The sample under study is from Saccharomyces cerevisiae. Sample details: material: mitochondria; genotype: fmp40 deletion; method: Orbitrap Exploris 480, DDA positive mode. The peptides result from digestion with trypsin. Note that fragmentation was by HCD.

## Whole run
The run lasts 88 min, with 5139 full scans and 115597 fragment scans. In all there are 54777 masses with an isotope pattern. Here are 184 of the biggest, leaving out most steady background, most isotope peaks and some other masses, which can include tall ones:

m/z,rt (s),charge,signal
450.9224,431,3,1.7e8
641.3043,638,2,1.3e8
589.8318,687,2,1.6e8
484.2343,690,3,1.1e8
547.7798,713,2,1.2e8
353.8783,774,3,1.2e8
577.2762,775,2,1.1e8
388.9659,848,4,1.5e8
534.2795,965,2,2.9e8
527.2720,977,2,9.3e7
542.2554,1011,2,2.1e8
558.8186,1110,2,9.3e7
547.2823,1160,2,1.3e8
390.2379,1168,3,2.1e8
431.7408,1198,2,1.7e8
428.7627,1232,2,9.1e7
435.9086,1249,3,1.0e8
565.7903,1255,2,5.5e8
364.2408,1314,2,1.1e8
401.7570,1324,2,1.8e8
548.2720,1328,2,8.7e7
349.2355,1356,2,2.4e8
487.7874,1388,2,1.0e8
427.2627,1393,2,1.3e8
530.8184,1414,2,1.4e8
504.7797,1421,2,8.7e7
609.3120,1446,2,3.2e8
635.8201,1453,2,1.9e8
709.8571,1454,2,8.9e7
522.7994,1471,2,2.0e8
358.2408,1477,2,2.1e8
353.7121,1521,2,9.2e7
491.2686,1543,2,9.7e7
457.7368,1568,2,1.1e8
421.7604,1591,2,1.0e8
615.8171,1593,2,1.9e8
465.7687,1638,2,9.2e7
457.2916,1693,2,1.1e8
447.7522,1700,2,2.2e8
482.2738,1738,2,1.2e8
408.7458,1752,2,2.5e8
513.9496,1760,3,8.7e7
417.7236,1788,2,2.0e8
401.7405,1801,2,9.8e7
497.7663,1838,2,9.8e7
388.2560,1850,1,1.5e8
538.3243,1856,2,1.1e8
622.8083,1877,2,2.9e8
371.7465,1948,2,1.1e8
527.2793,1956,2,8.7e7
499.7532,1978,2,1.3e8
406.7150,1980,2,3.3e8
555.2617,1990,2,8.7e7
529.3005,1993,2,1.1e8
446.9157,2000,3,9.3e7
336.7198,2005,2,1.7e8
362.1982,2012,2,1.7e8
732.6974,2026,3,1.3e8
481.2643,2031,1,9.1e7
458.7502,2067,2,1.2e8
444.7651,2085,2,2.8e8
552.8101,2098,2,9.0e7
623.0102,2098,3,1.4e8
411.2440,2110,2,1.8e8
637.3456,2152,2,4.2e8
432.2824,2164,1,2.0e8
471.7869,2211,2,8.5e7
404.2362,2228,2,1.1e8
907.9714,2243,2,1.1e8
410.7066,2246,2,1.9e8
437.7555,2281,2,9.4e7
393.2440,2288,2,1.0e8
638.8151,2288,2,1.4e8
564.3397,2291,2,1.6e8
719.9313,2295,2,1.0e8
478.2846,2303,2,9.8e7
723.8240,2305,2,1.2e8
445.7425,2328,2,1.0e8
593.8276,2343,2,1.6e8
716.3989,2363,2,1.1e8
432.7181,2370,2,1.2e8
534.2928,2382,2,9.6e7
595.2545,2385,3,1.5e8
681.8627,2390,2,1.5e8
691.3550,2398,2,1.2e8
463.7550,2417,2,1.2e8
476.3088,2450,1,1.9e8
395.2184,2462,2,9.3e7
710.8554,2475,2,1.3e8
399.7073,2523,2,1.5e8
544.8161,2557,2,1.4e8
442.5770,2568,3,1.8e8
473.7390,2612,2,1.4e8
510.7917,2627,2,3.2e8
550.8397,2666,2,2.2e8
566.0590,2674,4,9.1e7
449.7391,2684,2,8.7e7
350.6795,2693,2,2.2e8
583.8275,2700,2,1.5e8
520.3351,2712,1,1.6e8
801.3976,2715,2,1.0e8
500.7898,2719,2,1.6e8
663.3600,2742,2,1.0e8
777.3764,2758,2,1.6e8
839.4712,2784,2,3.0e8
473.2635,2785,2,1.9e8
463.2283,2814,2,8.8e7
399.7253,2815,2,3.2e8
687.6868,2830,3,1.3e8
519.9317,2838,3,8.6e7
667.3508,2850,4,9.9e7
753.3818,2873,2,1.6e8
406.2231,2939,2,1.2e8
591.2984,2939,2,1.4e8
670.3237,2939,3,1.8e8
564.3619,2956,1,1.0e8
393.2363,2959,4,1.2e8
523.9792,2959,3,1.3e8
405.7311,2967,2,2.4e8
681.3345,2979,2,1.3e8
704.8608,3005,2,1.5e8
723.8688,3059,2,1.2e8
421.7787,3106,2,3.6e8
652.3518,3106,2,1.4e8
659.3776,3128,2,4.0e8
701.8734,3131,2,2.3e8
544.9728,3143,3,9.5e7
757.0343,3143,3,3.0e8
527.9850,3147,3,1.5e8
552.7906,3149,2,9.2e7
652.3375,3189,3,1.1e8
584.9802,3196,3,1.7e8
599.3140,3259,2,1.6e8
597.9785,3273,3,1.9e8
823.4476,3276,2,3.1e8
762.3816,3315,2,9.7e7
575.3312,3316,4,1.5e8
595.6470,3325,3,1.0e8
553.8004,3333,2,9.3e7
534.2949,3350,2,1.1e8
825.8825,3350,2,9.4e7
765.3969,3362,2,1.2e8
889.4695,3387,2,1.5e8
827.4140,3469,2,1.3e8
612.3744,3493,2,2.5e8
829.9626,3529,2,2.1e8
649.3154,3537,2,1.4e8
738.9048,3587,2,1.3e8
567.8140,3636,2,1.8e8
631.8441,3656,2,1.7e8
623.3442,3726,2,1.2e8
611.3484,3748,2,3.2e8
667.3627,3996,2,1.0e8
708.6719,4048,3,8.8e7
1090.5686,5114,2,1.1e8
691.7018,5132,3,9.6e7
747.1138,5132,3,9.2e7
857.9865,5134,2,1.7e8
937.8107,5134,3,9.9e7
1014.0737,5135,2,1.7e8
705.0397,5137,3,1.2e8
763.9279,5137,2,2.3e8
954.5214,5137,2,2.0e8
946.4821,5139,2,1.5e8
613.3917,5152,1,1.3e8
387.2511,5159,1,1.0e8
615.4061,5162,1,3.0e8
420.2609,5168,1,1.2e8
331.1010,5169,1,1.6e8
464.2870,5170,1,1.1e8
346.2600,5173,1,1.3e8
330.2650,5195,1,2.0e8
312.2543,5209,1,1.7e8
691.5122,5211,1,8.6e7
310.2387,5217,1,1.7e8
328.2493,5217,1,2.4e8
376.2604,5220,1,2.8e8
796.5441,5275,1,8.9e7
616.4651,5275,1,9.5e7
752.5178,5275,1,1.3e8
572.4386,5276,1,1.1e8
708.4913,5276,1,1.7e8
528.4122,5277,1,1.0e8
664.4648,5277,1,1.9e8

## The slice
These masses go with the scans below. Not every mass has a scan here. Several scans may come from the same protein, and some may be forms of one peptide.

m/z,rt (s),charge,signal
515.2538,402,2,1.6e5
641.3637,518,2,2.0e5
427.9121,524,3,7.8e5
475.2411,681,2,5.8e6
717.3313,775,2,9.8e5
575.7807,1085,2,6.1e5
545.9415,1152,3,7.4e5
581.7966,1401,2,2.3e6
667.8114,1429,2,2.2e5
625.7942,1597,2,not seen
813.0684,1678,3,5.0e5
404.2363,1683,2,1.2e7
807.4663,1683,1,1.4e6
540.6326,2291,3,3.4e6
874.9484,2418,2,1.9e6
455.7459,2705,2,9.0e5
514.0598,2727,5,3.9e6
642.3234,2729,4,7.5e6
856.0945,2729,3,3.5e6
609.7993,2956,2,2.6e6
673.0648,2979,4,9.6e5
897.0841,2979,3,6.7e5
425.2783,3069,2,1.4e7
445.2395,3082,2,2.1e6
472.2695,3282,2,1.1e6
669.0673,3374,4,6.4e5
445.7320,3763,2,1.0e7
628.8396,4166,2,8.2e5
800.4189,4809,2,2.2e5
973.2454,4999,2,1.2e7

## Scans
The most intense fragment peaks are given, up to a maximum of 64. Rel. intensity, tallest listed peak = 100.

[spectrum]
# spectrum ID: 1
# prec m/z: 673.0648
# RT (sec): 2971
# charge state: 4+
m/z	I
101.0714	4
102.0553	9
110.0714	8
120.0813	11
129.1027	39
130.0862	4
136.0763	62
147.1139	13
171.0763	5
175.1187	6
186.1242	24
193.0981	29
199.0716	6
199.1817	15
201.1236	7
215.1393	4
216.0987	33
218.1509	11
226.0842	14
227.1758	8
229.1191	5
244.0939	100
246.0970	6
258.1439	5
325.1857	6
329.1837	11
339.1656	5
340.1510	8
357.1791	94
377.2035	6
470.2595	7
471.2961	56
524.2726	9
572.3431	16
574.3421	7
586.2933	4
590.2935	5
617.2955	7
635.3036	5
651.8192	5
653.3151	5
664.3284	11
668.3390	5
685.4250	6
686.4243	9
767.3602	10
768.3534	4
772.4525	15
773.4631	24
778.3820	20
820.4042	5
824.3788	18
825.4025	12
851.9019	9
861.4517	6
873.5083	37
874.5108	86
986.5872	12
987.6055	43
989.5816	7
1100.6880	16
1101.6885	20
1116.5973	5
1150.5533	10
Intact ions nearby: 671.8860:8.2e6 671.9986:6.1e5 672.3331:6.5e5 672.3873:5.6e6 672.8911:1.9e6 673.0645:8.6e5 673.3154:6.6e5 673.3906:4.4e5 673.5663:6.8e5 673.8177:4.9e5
Proposed peptides: {"GYGKPSLGGPFHLEDM[Oxidation]YGNEFTEK": "90%"}
Protein: Protein SCO1, mitochondrial (SCO1, P23833)
Fragment matches:
- 136.0763: Imm-Y
- 129.1027: y1-18
- 193.0981: a2
- 778.3820: b15^2
- 824.3788: y7
- 147.1139: y1
- 120.0813: Imm-F
- 767.3602: y6
- 851.9019: b16^2
- 102.0553: Imm-E
- 524.2726: y4
- 110.0714: Imm-H
- 377.2035: y3
- 325.1857: LGGP internal
- 258.1439: y2-18
- 590.2935: b6
- 653.3151: y5
- 635.3036: y5-18
- 130.0862: y1-17

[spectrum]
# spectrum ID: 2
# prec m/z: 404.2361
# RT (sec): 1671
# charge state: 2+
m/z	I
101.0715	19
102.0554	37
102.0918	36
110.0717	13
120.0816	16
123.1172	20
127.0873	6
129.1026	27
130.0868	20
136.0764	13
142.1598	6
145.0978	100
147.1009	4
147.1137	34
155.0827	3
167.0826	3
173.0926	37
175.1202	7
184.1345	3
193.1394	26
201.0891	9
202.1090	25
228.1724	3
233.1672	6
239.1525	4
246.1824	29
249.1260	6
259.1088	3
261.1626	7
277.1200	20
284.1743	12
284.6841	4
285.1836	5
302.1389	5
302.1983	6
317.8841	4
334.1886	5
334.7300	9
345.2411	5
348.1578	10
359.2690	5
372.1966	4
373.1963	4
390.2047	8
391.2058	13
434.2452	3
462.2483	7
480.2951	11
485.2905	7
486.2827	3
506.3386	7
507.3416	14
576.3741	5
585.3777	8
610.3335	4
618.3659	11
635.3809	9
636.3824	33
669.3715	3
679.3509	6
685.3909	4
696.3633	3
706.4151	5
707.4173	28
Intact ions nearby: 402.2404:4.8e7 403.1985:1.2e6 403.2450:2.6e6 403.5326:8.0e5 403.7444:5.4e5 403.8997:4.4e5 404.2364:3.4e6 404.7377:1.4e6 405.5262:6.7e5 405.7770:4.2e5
Proposed peptides: {"TAEFIVK": "99%"}
Protein: Large ribosomal subunit protein mL46 (MRPL17, P36528)
Fragment matches:
- 145.0978: a2
- 102.0554: Imm-E
- 173.0926: b2
- 147.1137: y1
- 246.1824: y2
- 129.1026: y1-18
- 130.0868: y1-17
- 120.0816: Imm-F
- 618.3659: y5-17
- 348.1578: AEF internal
- 635.3809: y5
- 390.2047: EFI internal
- 506.3386: y4
- 359.2690: y3
- 706.4151: y6
- 302.1389: b3
- 372.1966: EFI-18 internal
- 155.0827: b2-18
- 228.1724: y2-18

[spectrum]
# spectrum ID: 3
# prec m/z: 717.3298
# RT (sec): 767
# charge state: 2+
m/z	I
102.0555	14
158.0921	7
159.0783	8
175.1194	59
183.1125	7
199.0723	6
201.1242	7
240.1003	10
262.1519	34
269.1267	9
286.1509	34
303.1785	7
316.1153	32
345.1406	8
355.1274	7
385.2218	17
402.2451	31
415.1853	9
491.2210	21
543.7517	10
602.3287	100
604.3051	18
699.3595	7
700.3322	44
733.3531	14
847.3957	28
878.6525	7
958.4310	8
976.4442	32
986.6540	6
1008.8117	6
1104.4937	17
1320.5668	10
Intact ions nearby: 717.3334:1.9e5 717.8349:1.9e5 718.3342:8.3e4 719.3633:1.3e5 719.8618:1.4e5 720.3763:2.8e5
Proposed peptides: {"LSEQENEINDSR": "99%"}
Protein: Sensitive to high expression protein 9, mitochondrial (SHE9, Q04172)
Fragment matches:
- 175.1194: y1
- 262.1519: y2
- 976.4442: y8
- 847.3957: y7
- 491.2210: y4
- 604.3051: y5
- 1104.4937: y9
- 102.0555: Imm-E
- 733.3531: y6
- 543.7517: y9-18^2
- 1320.5668: y11
- 958.4310: y8-18
- 345.1406: SEQ internal
- 158.0921: y1-17
- 201.1242: b2
- 183.1125: b2-18

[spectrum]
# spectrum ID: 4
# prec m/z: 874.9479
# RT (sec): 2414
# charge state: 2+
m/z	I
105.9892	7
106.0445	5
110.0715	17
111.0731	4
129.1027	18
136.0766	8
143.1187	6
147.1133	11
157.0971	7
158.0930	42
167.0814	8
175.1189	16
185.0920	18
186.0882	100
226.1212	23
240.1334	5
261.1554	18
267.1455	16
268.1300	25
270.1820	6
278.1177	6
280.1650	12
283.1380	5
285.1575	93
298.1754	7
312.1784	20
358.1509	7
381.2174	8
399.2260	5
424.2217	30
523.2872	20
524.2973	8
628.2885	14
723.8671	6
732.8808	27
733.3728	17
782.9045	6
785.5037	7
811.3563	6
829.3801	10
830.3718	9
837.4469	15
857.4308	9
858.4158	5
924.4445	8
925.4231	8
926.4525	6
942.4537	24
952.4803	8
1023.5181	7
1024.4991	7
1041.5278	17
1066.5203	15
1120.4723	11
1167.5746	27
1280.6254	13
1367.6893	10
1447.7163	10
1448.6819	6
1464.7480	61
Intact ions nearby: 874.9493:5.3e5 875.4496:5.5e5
Proposed peptides: {"NAVPSLTNDSNIVYNK": "99%"}
Protein: Mitochondrial glycine transporter (HEM25, Q07534) (or a close relative)
Fragment matches:
- 186.0882: b2
- 285.1575: b3
- 1464.7480: y13
- 158.0930: a2
- 424.2217: y3
- 1167.5746: y10
- 732.8808: y13^2
- 268.1300: b3-17
- 523.2872: y4
- 129.1027: y1-18
- 261.1554: y2
- 185.0920: PS internal
- 267.1455: b3-18
- 837.4469: y7
- 1066.5203: y9
- 280.1650: PSL-18 internal
- 147.1133: y1
- 1447.7163: y13-17
- 1367.6893: y12
- 136.0766: Imm-Y
- 952.4803: y8
- 167.0814: PS-18 internal
- 298.1754: PSL internal
- 157.0971: PS-28 internal
- 723.8671: y13-18^2
- 399.2260: PSLT internal

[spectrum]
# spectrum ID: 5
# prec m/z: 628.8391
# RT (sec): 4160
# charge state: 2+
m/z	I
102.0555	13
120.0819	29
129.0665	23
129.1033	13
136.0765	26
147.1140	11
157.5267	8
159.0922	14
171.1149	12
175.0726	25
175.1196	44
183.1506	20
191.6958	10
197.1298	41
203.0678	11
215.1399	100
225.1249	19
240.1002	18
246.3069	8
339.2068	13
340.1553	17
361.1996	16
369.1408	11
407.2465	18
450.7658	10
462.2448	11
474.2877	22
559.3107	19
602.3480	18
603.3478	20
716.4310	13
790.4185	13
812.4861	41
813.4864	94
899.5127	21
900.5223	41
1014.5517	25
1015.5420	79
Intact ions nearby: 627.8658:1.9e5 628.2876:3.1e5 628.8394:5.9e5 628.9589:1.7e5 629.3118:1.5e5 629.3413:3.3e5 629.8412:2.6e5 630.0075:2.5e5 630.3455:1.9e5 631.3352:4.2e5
Proposed peptides: {"EIDSPLQLWR": "99%"}
Protein: Mitochondrial glycine transporter (HEM25, Q07534) (or a close relative)
Fragment matches:
- 215.1399: a2
- 175.1196: y1
- 812.4861: y6
- 1014.5517: y8
- 474.2877: y3
- 899.5127: y7
- 225.1249: b2-18
- 602.3480: y4
- 340.1553: b3-18
- 361.1996: y2
- 159.0922: Imm-W
- 102.0555: a1
- 339.2068: PLQ internal

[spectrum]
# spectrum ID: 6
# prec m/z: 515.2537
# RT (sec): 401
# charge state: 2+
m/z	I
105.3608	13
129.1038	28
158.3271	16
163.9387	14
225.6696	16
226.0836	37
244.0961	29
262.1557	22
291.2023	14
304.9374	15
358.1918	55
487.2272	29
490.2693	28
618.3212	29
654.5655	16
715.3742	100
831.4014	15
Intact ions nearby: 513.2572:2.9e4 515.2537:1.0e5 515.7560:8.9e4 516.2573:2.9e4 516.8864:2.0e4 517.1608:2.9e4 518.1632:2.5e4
Proposed peptides: {"ENAPQVESR": "99%"}
Protein: Mitochondrial FAD-linked sulfhydryl oxidase ERV1 (ERV1, P27882)
Fragment matches:
- 715.3742: y6
- 358.1918: y6^2
- 226.0836: b2-18
- 244.0961: b2
- 618.3212: y5
- 490.2693: y4
- 262.1557: y2

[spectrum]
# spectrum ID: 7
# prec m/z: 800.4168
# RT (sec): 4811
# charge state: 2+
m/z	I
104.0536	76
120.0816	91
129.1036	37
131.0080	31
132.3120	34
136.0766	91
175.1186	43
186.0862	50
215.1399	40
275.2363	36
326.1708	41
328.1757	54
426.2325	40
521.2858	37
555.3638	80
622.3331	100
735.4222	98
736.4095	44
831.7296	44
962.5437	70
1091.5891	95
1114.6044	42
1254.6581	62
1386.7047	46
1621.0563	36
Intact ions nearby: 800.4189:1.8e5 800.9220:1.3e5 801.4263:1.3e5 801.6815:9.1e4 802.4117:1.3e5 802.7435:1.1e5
Proposed peptides: {"LTMYENLLTGAFAR": "99%"}
Protein: Mitochondrial glycine transporter (HEM25, Q07534) (or a close relative)
Fragment matches:
- 622.3331: y6
- 735.4222: y7
- 1091.5891: y10
- 120.0816: Imm-F
- 136.0766: Imm-Y
- 104.0536: Imm-M
- 962.5437: y9
- 1254.6581: y11
- 175.1186: y1
- 215.1399: b2
- 521.2858: y5

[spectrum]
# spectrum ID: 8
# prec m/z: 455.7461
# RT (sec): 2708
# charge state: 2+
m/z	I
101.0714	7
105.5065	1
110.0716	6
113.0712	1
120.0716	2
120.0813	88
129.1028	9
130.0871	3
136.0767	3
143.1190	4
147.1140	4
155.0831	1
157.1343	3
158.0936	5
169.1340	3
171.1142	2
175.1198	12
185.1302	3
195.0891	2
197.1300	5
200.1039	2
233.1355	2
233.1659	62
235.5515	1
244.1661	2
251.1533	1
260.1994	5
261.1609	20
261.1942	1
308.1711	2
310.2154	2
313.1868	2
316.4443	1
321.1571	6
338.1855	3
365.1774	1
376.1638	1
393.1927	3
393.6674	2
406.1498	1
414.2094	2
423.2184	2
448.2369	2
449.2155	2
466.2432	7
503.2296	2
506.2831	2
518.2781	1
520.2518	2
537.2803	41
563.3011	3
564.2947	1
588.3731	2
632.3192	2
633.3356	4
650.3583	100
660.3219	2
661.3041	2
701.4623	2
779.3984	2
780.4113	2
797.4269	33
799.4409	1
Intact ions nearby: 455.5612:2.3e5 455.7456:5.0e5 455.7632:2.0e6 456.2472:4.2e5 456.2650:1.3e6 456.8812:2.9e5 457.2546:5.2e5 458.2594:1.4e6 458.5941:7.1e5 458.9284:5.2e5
Proposed peptides: {"LFSGLSMR": "80%"}
Protein: Mitochondrial glycine transporter (HEM25, Q07534) (or a close relative), if the peptide is right
Fragment matches:
- 120.0813: Imm-F
- 233.1659: a2
- 261.1609: b2
- 175.1198: y1
- 158.0936: y1-17
- 563.3011: y5
- 393.1927: y3
- 506.2831: y4
- 632.3192: y6-18
- 376.1638: y3-17

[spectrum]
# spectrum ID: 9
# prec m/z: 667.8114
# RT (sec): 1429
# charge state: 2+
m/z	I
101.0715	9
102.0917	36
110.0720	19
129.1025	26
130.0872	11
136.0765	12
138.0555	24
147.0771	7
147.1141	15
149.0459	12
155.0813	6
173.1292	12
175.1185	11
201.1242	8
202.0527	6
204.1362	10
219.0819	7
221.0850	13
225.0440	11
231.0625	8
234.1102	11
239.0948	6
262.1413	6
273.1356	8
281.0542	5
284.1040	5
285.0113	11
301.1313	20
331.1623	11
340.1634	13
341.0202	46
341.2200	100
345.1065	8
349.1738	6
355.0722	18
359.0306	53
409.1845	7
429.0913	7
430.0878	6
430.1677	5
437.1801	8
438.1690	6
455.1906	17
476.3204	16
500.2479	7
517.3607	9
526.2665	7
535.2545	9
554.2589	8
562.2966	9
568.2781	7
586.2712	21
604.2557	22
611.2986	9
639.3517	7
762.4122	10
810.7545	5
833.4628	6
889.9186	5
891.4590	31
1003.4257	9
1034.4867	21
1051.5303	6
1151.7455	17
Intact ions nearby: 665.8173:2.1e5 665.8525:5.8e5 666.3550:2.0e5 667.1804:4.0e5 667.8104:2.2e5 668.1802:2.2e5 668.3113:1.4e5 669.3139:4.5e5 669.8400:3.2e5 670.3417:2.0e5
Proposed peptides: {"YHEEQIWSDK": "90%"}
Protein: Sensitive to high expression protein 9, mitochondrial (SHE9, Q04172)
Fragment matches:
- 129.1025: y1-18
- 1034.4867: y8
- 586.2712: y9^2
- 301.1313: b2
- 110.0720: Imm-H
- 147.1141: y1
- 136.0765: Imm-Y
- 331.1623: y3-18
- 130.0872: y1-17
- 535.2545: y4
- 101.0715: Imm-Q
- 273.1356: a2
- 262.1413: y2
- 349.1738: y3

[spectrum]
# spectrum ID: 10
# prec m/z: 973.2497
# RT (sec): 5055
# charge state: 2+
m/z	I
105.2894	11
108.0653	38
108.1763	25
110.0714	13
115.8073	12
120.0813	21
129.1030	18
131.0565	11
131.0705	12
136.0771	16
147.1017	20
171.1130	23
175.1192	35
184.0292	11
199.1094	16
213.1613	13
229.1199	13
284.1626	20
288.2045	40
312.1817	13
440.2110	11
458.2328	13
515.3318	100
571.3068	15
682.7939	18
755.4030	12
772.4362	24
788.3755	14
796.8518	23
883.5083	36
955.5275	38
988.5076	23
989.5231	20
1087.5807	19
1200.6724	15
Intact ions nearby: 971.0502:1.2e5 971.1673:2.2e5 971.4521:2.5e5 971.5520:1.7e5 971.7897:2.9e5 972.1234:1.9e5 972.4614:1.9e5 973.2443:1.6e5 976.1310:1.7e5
Proposed peptides: no confident match

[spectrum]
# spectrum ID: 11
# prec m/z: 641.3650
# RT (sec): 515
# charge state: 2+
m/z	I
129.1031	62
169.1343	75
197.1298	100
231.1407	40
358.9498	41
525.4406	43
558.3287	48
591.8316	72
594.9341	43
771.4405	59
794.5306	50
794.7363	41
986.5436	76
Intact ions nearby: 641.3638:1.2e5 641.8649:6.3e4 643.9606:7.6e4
Proposed peptides: {"VPVGGTPIKDNGK": "90%"}
Protein: Protein SCO1, mitochondrial (SCO1, P23833)
Fragment matches:
- 197.1298: b2
- 986.5436: y10
- 169.1343: a2
- 591.8316: y12^2
- 129.1031: y1-18
- 771.4405: y7

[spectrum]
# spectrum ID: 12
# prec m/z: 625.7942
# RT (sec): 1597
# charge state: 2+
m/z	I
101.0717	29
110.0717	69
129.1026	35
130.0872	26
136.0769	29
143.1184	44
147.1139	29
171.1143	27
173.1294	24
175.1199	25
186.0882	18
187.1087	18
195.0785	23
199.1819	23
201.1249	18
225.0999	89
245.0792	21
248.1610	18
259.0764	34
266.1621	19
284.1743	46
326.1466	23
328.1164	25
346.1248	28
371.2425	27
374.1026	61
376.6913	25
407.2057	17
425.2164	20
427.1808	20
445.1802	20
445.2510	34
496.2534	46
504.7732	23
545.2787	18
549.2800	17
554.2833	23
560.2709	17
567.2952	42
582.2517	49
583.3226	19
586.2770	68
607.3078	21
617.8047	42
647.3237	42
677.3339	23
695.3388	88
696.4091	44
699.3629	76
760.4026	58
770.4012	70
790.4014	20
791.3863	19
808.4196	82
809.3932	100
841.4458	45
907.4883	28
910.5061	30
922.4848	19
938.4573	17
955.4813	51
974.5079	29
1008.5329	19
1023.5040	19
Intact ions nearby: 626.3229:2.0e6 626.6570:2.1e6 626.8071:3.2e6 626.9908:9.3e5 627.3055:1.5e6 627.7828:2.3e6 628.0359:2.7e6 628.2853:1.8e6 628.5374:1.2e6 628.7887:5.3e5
Proposed peptides: {"EM[Oxidation]DVLM[Oxidation]EPVR": "90%"}
Protein: Protein MSS51, mitochondrial (MSS51, P32335)
Fragment matches:
- 374.1026: b3-18
- 760.4026: y6
- 696.4091: y6-64
- 647.3237: y5
- 259.0764: b2-18
- 910.5061: y8-64
- 974.5079: y8
- 371.2425: y3
- 328.1164: b3-64
- 175.1199: y1
- 583.3226: y5-64
Likely interfering peptide: SHTVAAQGGINAALGNMHK, 3+, precursor 626.32. Ions: y1 147.1139, b2 225.0999, y2 284.1743, b3 326.1466, b4 425.2164, b5 496.2534, b6 567.2952, y5 586.2770, y6 699.3629, y7 770.4012, b9 809.3932, y8 841.4458, b10 922.4848, y9 955.4813

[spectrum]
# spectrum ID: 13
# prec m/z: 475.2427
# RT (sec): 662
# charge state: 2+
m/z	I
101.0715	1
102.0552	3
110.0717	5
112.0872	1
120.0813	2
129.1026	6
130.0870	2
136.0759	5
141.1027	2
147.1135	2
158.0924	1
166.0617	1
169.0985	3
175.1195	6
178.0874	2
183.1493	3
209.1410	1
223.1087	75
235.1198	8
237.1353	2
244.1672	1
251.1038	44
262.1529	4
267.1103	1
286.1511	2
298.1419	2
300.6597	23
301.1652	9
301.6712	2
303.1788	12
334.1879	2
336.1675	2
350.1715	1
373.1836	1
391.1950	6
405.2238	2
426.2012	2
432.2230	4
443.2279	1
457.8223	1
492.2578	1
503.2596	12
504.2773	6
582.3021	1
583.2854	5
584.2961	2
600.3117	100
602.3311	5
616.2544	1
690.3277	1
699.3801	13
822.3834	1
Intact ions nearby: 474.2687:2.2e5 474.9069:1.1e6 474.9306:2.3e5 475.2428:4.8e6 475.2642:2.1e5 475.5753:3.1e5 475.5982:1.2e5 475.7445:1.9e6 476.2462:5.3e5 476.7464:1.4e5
Proposed peptides: {"SYVPAEQR": "99%"}
Protein: Protein SCO1, mitochondrial (SCO1, P23833)
Fragment matches:
- 600.3117: y5
- 223.1087: a2
- 251.1038: b2
- 300.6597: y5^2
- 699.3801: y6
- 503.2596: y4
- 303.1788: y2
- 175.1195: y1
- 583.2854: y5-17
- 136.0759: Imm-Y
- 432.2230: y3
- 169.0985: PA internal
- 102.0552: Imm-E
- 141.1027: PA-28 internal
- 286.1511: y2-17
- 426.2012: PAEQ internal
- 298.1419: PAE internal
- 158.0924: y1-17
- 112.0872: Imm-R-17
- 101.0715: Imm-Q
- 350.1715: b3
- 582.3021: y5-18

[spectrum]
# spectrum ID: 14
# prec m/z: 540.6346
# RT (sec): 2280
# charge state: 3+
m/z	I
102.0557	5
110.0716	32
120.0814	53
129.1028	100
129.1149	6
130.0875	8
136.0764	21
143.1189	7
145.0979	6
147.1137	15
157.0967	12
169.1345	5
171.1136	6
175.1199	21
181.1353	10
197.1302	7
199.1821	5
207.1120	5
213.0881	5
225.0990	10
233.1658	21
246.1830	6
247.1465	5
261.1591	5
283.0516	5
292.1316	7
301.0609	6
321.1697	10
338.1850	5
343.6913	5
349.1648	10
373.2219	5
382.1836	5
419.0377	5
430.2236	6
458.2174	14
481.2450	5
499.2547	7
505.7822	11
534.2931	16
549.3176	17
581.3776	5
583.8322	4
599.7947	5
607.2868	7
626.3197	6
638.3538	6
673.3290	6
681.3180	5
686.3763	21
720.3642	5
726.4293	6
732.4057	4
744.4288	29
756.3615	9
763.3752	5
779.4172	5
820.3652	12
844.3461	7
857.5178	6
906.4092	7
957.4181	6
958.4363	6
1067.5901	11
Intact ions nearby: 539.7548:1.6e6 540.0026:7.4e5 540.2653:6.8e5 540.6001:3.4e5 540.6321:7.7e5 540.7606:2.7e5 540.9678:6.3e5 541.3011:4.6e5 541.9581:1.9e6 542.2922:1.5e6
Proposed peptides: {"GGPNKVGPNLHGIFGR": "90%"}
Protein: Cytochrome c isoform 2 (CYC7, P00045)
Fragment matches:
- 120.0814: Imm-F
- 110.0716: Imm-H
- 686.3763: y6
- 175.1199: y1
- 549.3176: y5
- 534.2931: y10^2
- 505.7822: y9^2
- 129.1149: Imm-R
- 343.6913: y6^2
- 583.8322: y11^2

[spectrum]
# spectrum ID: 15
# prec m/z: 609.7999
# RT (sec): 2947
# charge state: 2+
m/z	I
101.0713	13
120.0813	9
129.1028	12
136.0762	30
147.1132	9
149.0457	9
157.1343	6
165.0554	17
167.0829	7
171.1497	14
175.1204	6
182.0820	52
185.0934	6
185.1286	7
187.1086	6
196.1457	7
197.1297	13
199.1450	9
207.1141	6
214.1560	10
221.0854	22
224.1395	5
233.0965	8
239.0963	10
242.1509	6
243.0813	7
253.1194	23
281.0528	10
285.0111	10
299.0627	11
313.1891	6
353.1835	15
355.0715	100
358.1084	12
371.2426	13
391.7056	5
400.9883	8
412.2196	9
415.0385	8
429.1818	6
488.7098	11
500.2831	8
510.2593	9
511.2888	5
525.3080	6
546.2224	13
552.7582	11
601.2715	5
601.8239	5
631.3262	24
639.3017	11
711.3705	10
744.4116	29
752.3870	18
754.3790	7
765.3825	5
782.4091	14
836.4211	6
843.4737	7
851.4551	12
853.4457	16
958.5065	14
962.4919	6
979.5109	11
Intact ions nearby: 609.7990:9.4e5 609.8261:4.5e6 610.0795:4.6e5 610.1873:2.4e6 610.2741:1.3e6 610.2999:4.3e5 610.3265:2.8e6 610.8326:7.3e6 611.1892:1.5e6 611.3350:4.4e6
Proposed peptides: {"EMDVLMEPVR": "99%"}
Protein: Protein MSS51, mitochondrial (MSS51, P32335)
Fragment matches:
- 744.4116: y6
- 631.3262: y5
- 958.5065: y8
- 371.2426: y3
- 358.1084: b3-18
- 233.0965: a2
- 500.2831: y4
- 243.0813: b2-18
- 843.4737: y7
- 175.1204: y1

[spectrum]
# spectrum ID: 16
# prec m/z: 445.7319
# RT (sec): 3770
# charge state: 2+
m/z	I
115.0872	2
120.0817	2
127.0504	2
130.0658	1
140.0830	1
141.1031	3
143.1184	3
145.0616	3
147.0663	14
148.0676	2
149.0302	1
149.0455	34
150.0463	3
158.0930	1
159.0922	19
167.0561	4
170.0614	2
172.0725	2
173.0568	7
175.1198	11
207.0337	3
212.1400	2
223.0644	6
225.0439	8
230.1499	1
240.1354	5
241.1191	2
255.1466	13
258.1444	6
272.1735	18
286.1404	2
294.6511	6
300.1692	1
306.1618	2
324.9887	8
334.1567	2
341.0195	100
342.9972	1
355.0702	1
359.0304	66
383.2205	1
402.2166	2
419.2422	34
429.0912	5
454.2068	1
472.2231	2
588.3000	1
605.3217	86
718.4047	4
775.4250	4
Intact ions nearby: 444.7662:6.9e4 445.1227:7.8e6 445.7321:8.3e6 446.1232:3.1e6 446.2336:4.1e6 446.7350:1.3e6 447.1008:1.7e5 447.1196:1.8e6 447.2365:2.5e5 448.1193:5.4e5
Proposed peptides: {"N[Deamidated]GIWFPR": "99%"}
Protein: Large ribosomal subunit protein mL46 (MRPL17, P36528)
Fragment matches:
- 605.3217: y4
- 419.2422: y3
- 159.0922: Imm-W
- 272.1735: y2
- 255.1466: y2-17
- 175.1198: y1
- 173.0568: b2
- 294.6511: y4-17^2
- 258.1444: a3
- 718.4047: y5
- 775.4250: y6
- 145.0616: a2
- 286.1404: b3
- 306.1618: WF-28 internal
- 402.2166: y3-17
- 120.0817: Imm-F
- 472.2231: b4
- 334.1567: WF internal
- 158.0930: y1-17
- 588.3000: y4-17
- 454.2068: b4-18

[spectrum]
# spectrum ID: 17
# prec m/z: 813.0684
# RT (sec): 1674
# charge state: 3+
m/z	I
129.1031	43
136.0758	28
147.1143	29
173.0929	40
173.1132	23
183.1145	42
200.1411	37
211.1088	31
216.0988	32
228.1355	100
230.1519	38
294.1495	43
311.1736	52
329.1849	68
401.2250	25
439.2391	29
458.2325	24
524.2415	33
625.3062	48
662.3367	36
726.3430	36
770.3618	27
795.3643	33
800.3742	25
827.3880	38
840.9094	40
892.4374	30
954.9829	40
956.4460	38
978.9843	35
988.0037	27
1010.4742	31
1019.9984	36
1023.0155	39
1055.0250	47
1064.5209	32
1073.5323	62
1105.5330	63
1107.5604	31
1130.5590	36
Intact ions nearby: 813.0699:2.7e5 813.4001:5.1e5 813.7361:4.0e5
Proposed peptides: {"INTAEIDRPEVATAETTTTEM[Oxidation]K": "90%"}
Protein: Sensitive to high expression protein 9, mitochondrial (SHE9, Q04172)
Fragment matches:
- 228.1355: b2
- 329.1849: b3
- 1105.5330: y20^2
- 1073.5323: y20-64^2
- 311.1736: b3-18
- 1055.0250: y19^2
- 129.1031: y1-18
- 294.1495: y2
- 173.0929: TA internal
- 954.9829: y17^2
- 840.9094: y15^2
- 1023.0155: y19-64^2
- 956.4460: y8
- 827.3880: y7
- 230.1519: y2-64
- 200.1411: a2
- 662.3367: y6-64
- 726.3430: y6
- 524.2415: y4
- 216.0988: NT internal
- 1064.5209: y10-64
- 1010.4742: y18-18^2
- 211.1088: b2-17
- 892.4374: y8-64
- 147.1143: y1

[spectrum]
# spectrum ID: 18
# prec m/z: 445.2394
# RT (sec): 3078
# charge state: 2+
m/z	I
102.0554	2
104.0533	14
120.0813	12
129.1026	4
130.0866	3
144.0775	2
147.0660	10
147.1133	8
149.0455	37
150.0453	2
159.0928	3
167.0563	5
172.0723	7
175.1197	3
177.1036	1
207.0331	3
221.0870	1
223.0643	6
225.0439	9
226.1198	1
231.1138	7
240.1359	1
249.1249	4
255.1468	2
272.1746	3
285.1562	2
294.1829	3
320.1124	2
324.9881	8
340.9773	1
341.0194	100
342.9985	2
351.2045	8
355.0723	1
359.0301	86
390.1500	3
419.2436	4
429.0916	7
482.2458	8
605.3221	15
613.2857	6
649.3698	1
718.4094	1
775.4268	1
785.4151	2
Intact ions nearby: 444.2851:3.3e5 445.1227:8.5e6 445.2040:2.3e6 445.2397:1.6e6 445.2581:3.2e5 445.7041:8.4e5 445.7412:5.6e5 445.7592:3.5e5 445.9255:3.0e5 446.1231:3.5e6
Compared with scan 16, the neutral mass is about 0.99 Da lighter. Recurring here: scan 16's y1, y2, y3, y4, y5 and y6. Shifted by that mass: scan 16's b2 to 172.0723, b3 to 285.1562.
Proposed peptides: {"NGIWFPR": "90%"}
Protein: Large ribosomal subunit protein mL46 (MRPL17, P36528)
Fragment matches:
- 605.3221: y4
- 120.0813: Imm-F
- 172.0723: b2
- 419.2436: y3
- 272.1746: y2
- 159.0928: Imm-W
- 175.1197: y1
- 255.1468: y2-17
- 285.1562: b3
- 144.0775: a2
- 775.4268: y6
- 718.4094: y5

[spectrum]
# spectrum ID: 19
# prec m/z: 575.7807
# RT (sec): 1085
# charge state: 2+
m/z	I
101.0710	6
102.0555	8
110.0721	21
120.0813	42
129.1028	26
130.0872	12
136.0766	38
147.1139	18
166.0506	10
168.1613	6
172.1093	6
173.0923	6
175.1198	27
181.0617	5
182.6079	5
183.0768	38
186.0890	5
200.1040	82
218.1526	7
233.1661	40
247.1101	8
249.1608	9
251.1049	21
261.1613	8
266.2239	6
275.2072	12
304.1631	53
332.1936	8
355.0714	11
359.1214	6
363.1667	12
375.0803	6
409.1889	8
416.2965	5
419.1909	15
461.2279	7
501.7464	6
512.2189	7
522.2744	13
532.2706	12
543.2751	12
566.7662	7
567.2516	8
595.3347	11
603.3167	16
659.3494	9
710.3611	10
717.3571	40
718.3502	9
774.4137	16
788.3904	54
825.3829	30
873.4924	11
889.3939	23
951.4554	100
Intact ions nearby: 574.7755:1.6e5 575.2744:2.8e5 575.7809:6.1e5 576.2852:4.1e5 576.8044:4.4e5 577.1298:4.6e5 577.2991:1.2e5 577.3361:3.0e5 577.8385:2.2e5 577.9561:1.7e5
Proposed peptides: {"AQYANAIDER": "99%"}
Protein: Sensitive to high expression protein 9, mitochondrial (SHE9, Q04172)
Fragment matches:
- 951.4554: y8
- 200.1040: b2
- 788.3904: y7
- 304.1631: y2
- 717.3571: y6
- 183.0768: b2-17
- 136.0766: Imm-Y
- 175.1198: y1
- 603.3167: y5
- 419.1909: y3
- 532.2706: y4
- 363.1667: b3
- 102.0555: Imm-E
- 172.1093: a2
- 101.0710: Imm-Q
- 186.0890: AN internal

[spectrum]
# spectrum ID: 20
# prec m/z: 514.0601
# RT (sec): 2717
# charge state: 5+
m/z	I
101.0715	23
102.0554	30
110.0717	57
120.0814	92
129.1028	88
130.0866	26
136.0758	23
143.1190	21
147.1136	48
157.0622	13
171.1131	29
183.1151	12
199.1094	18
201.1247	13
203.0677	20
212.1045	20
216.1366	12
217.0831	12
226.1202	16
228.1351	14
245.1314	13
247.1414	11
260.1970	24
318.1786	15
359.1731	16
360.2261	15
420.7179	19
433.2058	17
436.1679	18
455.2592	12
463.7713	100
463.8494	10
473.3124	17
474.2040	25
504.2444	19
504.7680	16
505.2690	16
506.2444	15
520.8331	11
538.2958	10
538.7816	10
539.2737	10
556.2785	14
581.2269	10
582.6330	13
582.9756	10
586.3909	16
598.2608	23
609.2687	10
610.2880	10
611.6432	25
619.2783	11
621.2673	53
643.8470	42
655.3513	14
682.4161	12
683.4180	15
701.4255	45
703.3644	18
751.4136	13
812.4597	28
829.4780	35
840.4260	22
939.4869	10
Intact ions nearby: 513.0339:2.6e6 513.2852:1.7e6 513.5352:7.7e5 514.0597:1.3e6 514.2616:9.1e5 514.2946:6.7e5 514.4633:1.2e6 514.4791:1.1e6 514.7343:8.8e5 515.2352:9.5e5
Proposed peptides: {"FPNFDLSDESKPLHVHAENELK": "99%"}
Protein: Large ribosomal subunit protein mL46 (MRPL17, P36528)
Fragment matches:
- 120.0814: Imm-F
- 129.1028: y1-18
- 110.0717: Imm-H
- 621.2673: b5
- 147.1136: y1
- 643.8470: y11^2
- 102.0554: Imm-E
- 130.0866: y1-17
- 611.6432: y16^3
- 474.2040: PNFD internal
- 260.1970: y2
- 840.4260: y7
- 420.7179: y7^2
- 703.3644: y6
- 359.1731: b3
- 506.2444: b4
- 245.1314: b2
- 751.4136: y13^2
- 582.6330: y15^3
- 538.7816: y9^2
- 939.4869: y8

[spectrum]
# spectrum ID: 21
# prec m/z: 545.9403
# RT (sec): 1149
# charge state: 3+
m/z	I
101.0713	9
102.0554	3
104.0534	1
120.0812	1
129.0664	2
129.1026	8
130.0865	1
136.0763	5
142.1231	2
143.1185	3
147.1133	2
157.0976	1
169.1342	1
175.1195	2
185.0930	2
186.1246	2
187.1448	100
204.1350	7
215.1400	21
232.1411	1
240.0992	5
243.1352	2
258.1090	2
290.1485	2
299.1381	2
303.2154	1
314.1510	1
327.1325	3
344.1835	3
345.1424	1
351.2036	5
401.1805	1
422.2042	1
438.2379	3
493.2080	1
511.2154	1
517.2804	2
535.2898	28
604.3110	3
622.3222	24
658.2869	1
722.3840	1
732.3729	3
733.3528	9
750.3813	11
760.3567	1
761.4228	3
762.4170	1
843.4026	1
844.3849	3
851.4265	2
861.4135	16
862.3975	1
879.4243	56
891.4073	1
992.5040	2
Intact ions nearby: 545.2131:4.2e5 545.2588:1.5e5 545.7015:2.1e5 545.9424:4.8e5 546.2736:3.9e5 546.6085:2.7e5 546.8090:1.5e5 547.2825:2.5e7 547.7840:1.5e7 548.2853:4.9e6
Proposed peptides: {"KYYEYQSELEKR": "90%"}
Protein: Large ribosomal subunit protein mL46 (MRPL17, P36528)
Fragment matches:
- 101.0713: Imm-Q
- 136.0763: Imm-Y
- 761.4228: y6
- 102.0554: Imm-E
- 175.1195: y1
- 303.2154: y2
- 658.2869: b10-18^2

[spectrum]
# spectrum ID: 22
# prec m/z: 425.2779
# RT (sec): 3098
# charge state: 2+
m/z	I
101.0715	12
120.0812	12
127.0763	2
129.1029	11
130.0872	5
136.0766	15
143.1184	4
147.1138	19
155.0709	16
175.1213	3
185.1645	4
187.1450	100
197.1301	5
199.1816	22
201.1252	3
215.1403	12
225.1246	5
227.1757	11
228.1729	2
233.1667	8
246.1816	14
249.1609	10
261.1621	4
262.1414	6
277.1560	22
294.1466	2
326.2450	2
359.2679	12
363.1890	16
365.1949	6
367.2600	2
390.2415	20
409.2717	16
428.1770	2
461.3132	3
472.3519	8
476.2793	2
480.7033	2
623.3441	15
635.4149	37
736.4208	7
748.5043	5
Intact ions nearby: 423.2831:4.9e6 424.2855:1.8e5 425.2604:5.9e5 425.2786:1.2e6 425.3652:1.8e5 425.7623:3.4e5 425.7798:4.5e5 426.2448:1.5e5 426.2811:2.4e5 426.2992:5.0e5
Proposed peptides: {"TLYLLVK": "98%"}
Protein: Large ribosomal subunit protein mL46 (MRPL17, P36528) (or a close relative)
Fragment matches:
- 187.1450: a2
- 635.4149: y5
- 199.1816: LL-28 internal
- 277.1560: LY internal
- 390.2415: LYL internal
- 147.1138: y1
- 136.0766: Imm-Y
- 246.1816: y2
- 215.1403: b2
- 359.2679: y3
- 129.1029: y1-18
- 227.1757: LL internal
- 249.1609: LY-28 internal
- 472.3519: y4
- 197.1301: b2-18
- 130.0872: y1-17
- 748.5043: y6
- 326.2450: LLV internal
- 228.1729: y2-18

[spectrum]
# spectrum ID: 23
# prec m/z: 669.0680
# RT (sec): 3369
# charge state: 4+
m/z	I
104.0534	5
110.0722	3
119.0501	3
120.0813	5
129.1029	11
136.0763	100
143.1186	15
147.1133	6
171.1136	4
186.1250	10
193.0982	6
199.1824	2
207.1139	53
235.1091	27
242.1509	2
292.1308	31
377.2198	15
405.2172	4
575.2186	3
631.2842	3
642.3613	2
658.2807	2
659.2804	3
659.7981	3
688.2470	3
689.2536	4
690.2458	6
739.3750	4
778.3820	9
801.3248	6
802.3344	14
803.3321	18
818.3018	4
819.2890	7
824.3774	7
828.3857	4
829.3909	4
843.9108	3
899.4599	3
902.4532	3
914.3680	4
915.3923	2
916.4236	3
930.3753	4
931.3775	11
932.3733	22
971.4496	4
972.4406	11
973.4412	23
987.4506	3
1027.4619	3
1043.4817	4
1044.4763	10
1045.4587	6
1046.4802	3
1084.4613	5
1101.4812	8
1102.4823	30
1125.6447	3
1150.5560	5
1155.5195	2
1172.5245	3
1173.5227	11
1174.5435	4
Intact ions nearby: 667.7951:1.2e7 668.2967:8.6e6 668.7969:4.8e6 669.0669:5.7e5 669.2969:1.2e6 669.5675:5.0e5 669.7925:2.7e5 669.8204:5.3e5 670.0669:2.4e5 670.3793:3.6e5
Relative to scan 1, this peptide measures about 15.99 Da lighter. Shared peaks include scan 1's b15^2, y1 and y7. Shifted by that mass, divided by the ion's charge: scan 1's b16^2 to 843.9108.
Proposed peptides: {"GYGKPSLGGPFHLEDMYGNEFTEK": "60%"}
Protein: Protein SCO1, mitochondrial (SCO1, P23833), if the peptide is right
Fragment matches:
- 136.0763: Imm-Y
- 129.1029: y1-18
- 778.3820: b15^2
- 824.3774: y7
- 147.1133: y1
- 193.0982: a2
- 120.0813: Imm-F
- 104.0534: Imm-M
- 110.0722: Imm-H
- 987.4506: y8
- 916.4236: b17-18^2
- 843.9108: b16^2

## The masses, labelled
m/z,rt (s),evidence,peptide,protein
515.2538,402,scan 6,ENAPQVESR,ERV1
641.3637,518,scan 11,VPVGGTPIKDNGK,SCO1
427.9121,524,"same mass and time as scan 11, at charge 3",VPVGGTPIKDNGK,SCO1
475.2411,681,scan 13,SYVPAEQR,SCO1
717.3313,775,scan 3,LSEQENEINDSR,SHE9
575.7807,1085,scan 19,AQYANAIDER,SHE9
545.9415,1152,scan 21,KYYEYQSELEKR,MRPL17
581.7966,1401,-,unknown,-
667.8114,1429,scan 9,YHEEQIWSDK,SHE9
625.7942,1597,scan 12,EM[Oxidation]DVLM[Oxidation]EPVR,MSS51
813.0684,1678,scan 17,INTAEIDRPEVATAETTTTEM[Oxidation]K,SHE9
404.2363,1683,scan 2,TAEFIVK,MRPL17
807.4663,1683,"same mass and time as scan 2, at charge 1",TAEFIVK,MRPL17
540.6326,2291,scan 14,GGPNKVGPNLHGIFGR,CYC7
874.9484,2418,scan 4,NAVPSLTNDSNIVYNK,HEM25 (or a close relative)
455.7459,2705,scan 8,LFSGLSMR (uncertain),"HEM25 (or a close relative), if the peptide is right"
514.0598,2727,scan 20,FPNFDLSDESKPLHVHAENELK,MRPL17
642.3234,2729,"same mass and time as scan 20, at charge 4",FPNFDLSDESKPLHVHAENELK,MRPL17
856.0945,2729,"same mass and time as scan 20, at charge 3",FPNFDLSDESKPLHVHAENELK,MRPL17
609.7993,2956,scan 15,EMDVLMEPVR,MSS51
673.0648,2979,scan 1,GYGKPSLGGPFHLEDM[Oxidation]YGNEFTEK,SCO1
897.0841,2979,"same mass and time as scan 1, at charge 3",GYGKPSLGGPFHLEDM[Oxidation]YGNEFTEK,SCO1
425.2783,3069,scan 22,TLYLLVK,MRPL17 (or a close relative)
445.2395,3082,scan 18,NGIWFPR,MRPL17
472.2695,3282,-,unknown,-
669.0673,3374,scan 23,GYGKPSLGGPFHLEDMYGNEFTEK (uncertain),"SCO1, if the peptide is right"
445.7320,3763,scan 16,N[Deamidated]GIWFPR,MRPL17
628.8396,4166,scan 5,EIDSPLQLWR,HEM25 (or a close relative)
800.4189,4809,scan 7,LTMYENLLTGAFAR,HEM25 (or a close relative)
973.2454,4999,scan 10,unknown,-

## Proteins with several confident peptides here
- Scans 1, 11 and 13: 3 peptides of Protein SCO1, mitochondrial (SCO1, P23833). These scans cover residues 51-63, 109-132 and 275-282 of its 295 residues. Scan 23 may belong here too.
- Scans 2, 16, 18, 20, 21 and 22: 5 peptides of Large ribosomal subunit protein mL46 (MRPL17, P36528). These scans cover residues 47-58, 91-97, 165-171, 179-200 and 227-233 of its 281 residues. 1 of the peptides could also come from a close relative.
- Scans 3, 9, 17 and 19: 4 peptides of Sensitive to high expression protein 9, mitochondrial (SHE9, Q04172). These scans cover residues 109-120, 204-213, 281-290 and 382-403 of its 456 residues.
- Scans 4, 5 and 7: 3 peptides of Mitochondrial glycine transporter (HEM25, Q07534). These scans cover residues 52-61, 93-108 and 115-128 of its 307 residues. Each could also come from a close relative. Scan 8 may belong here too.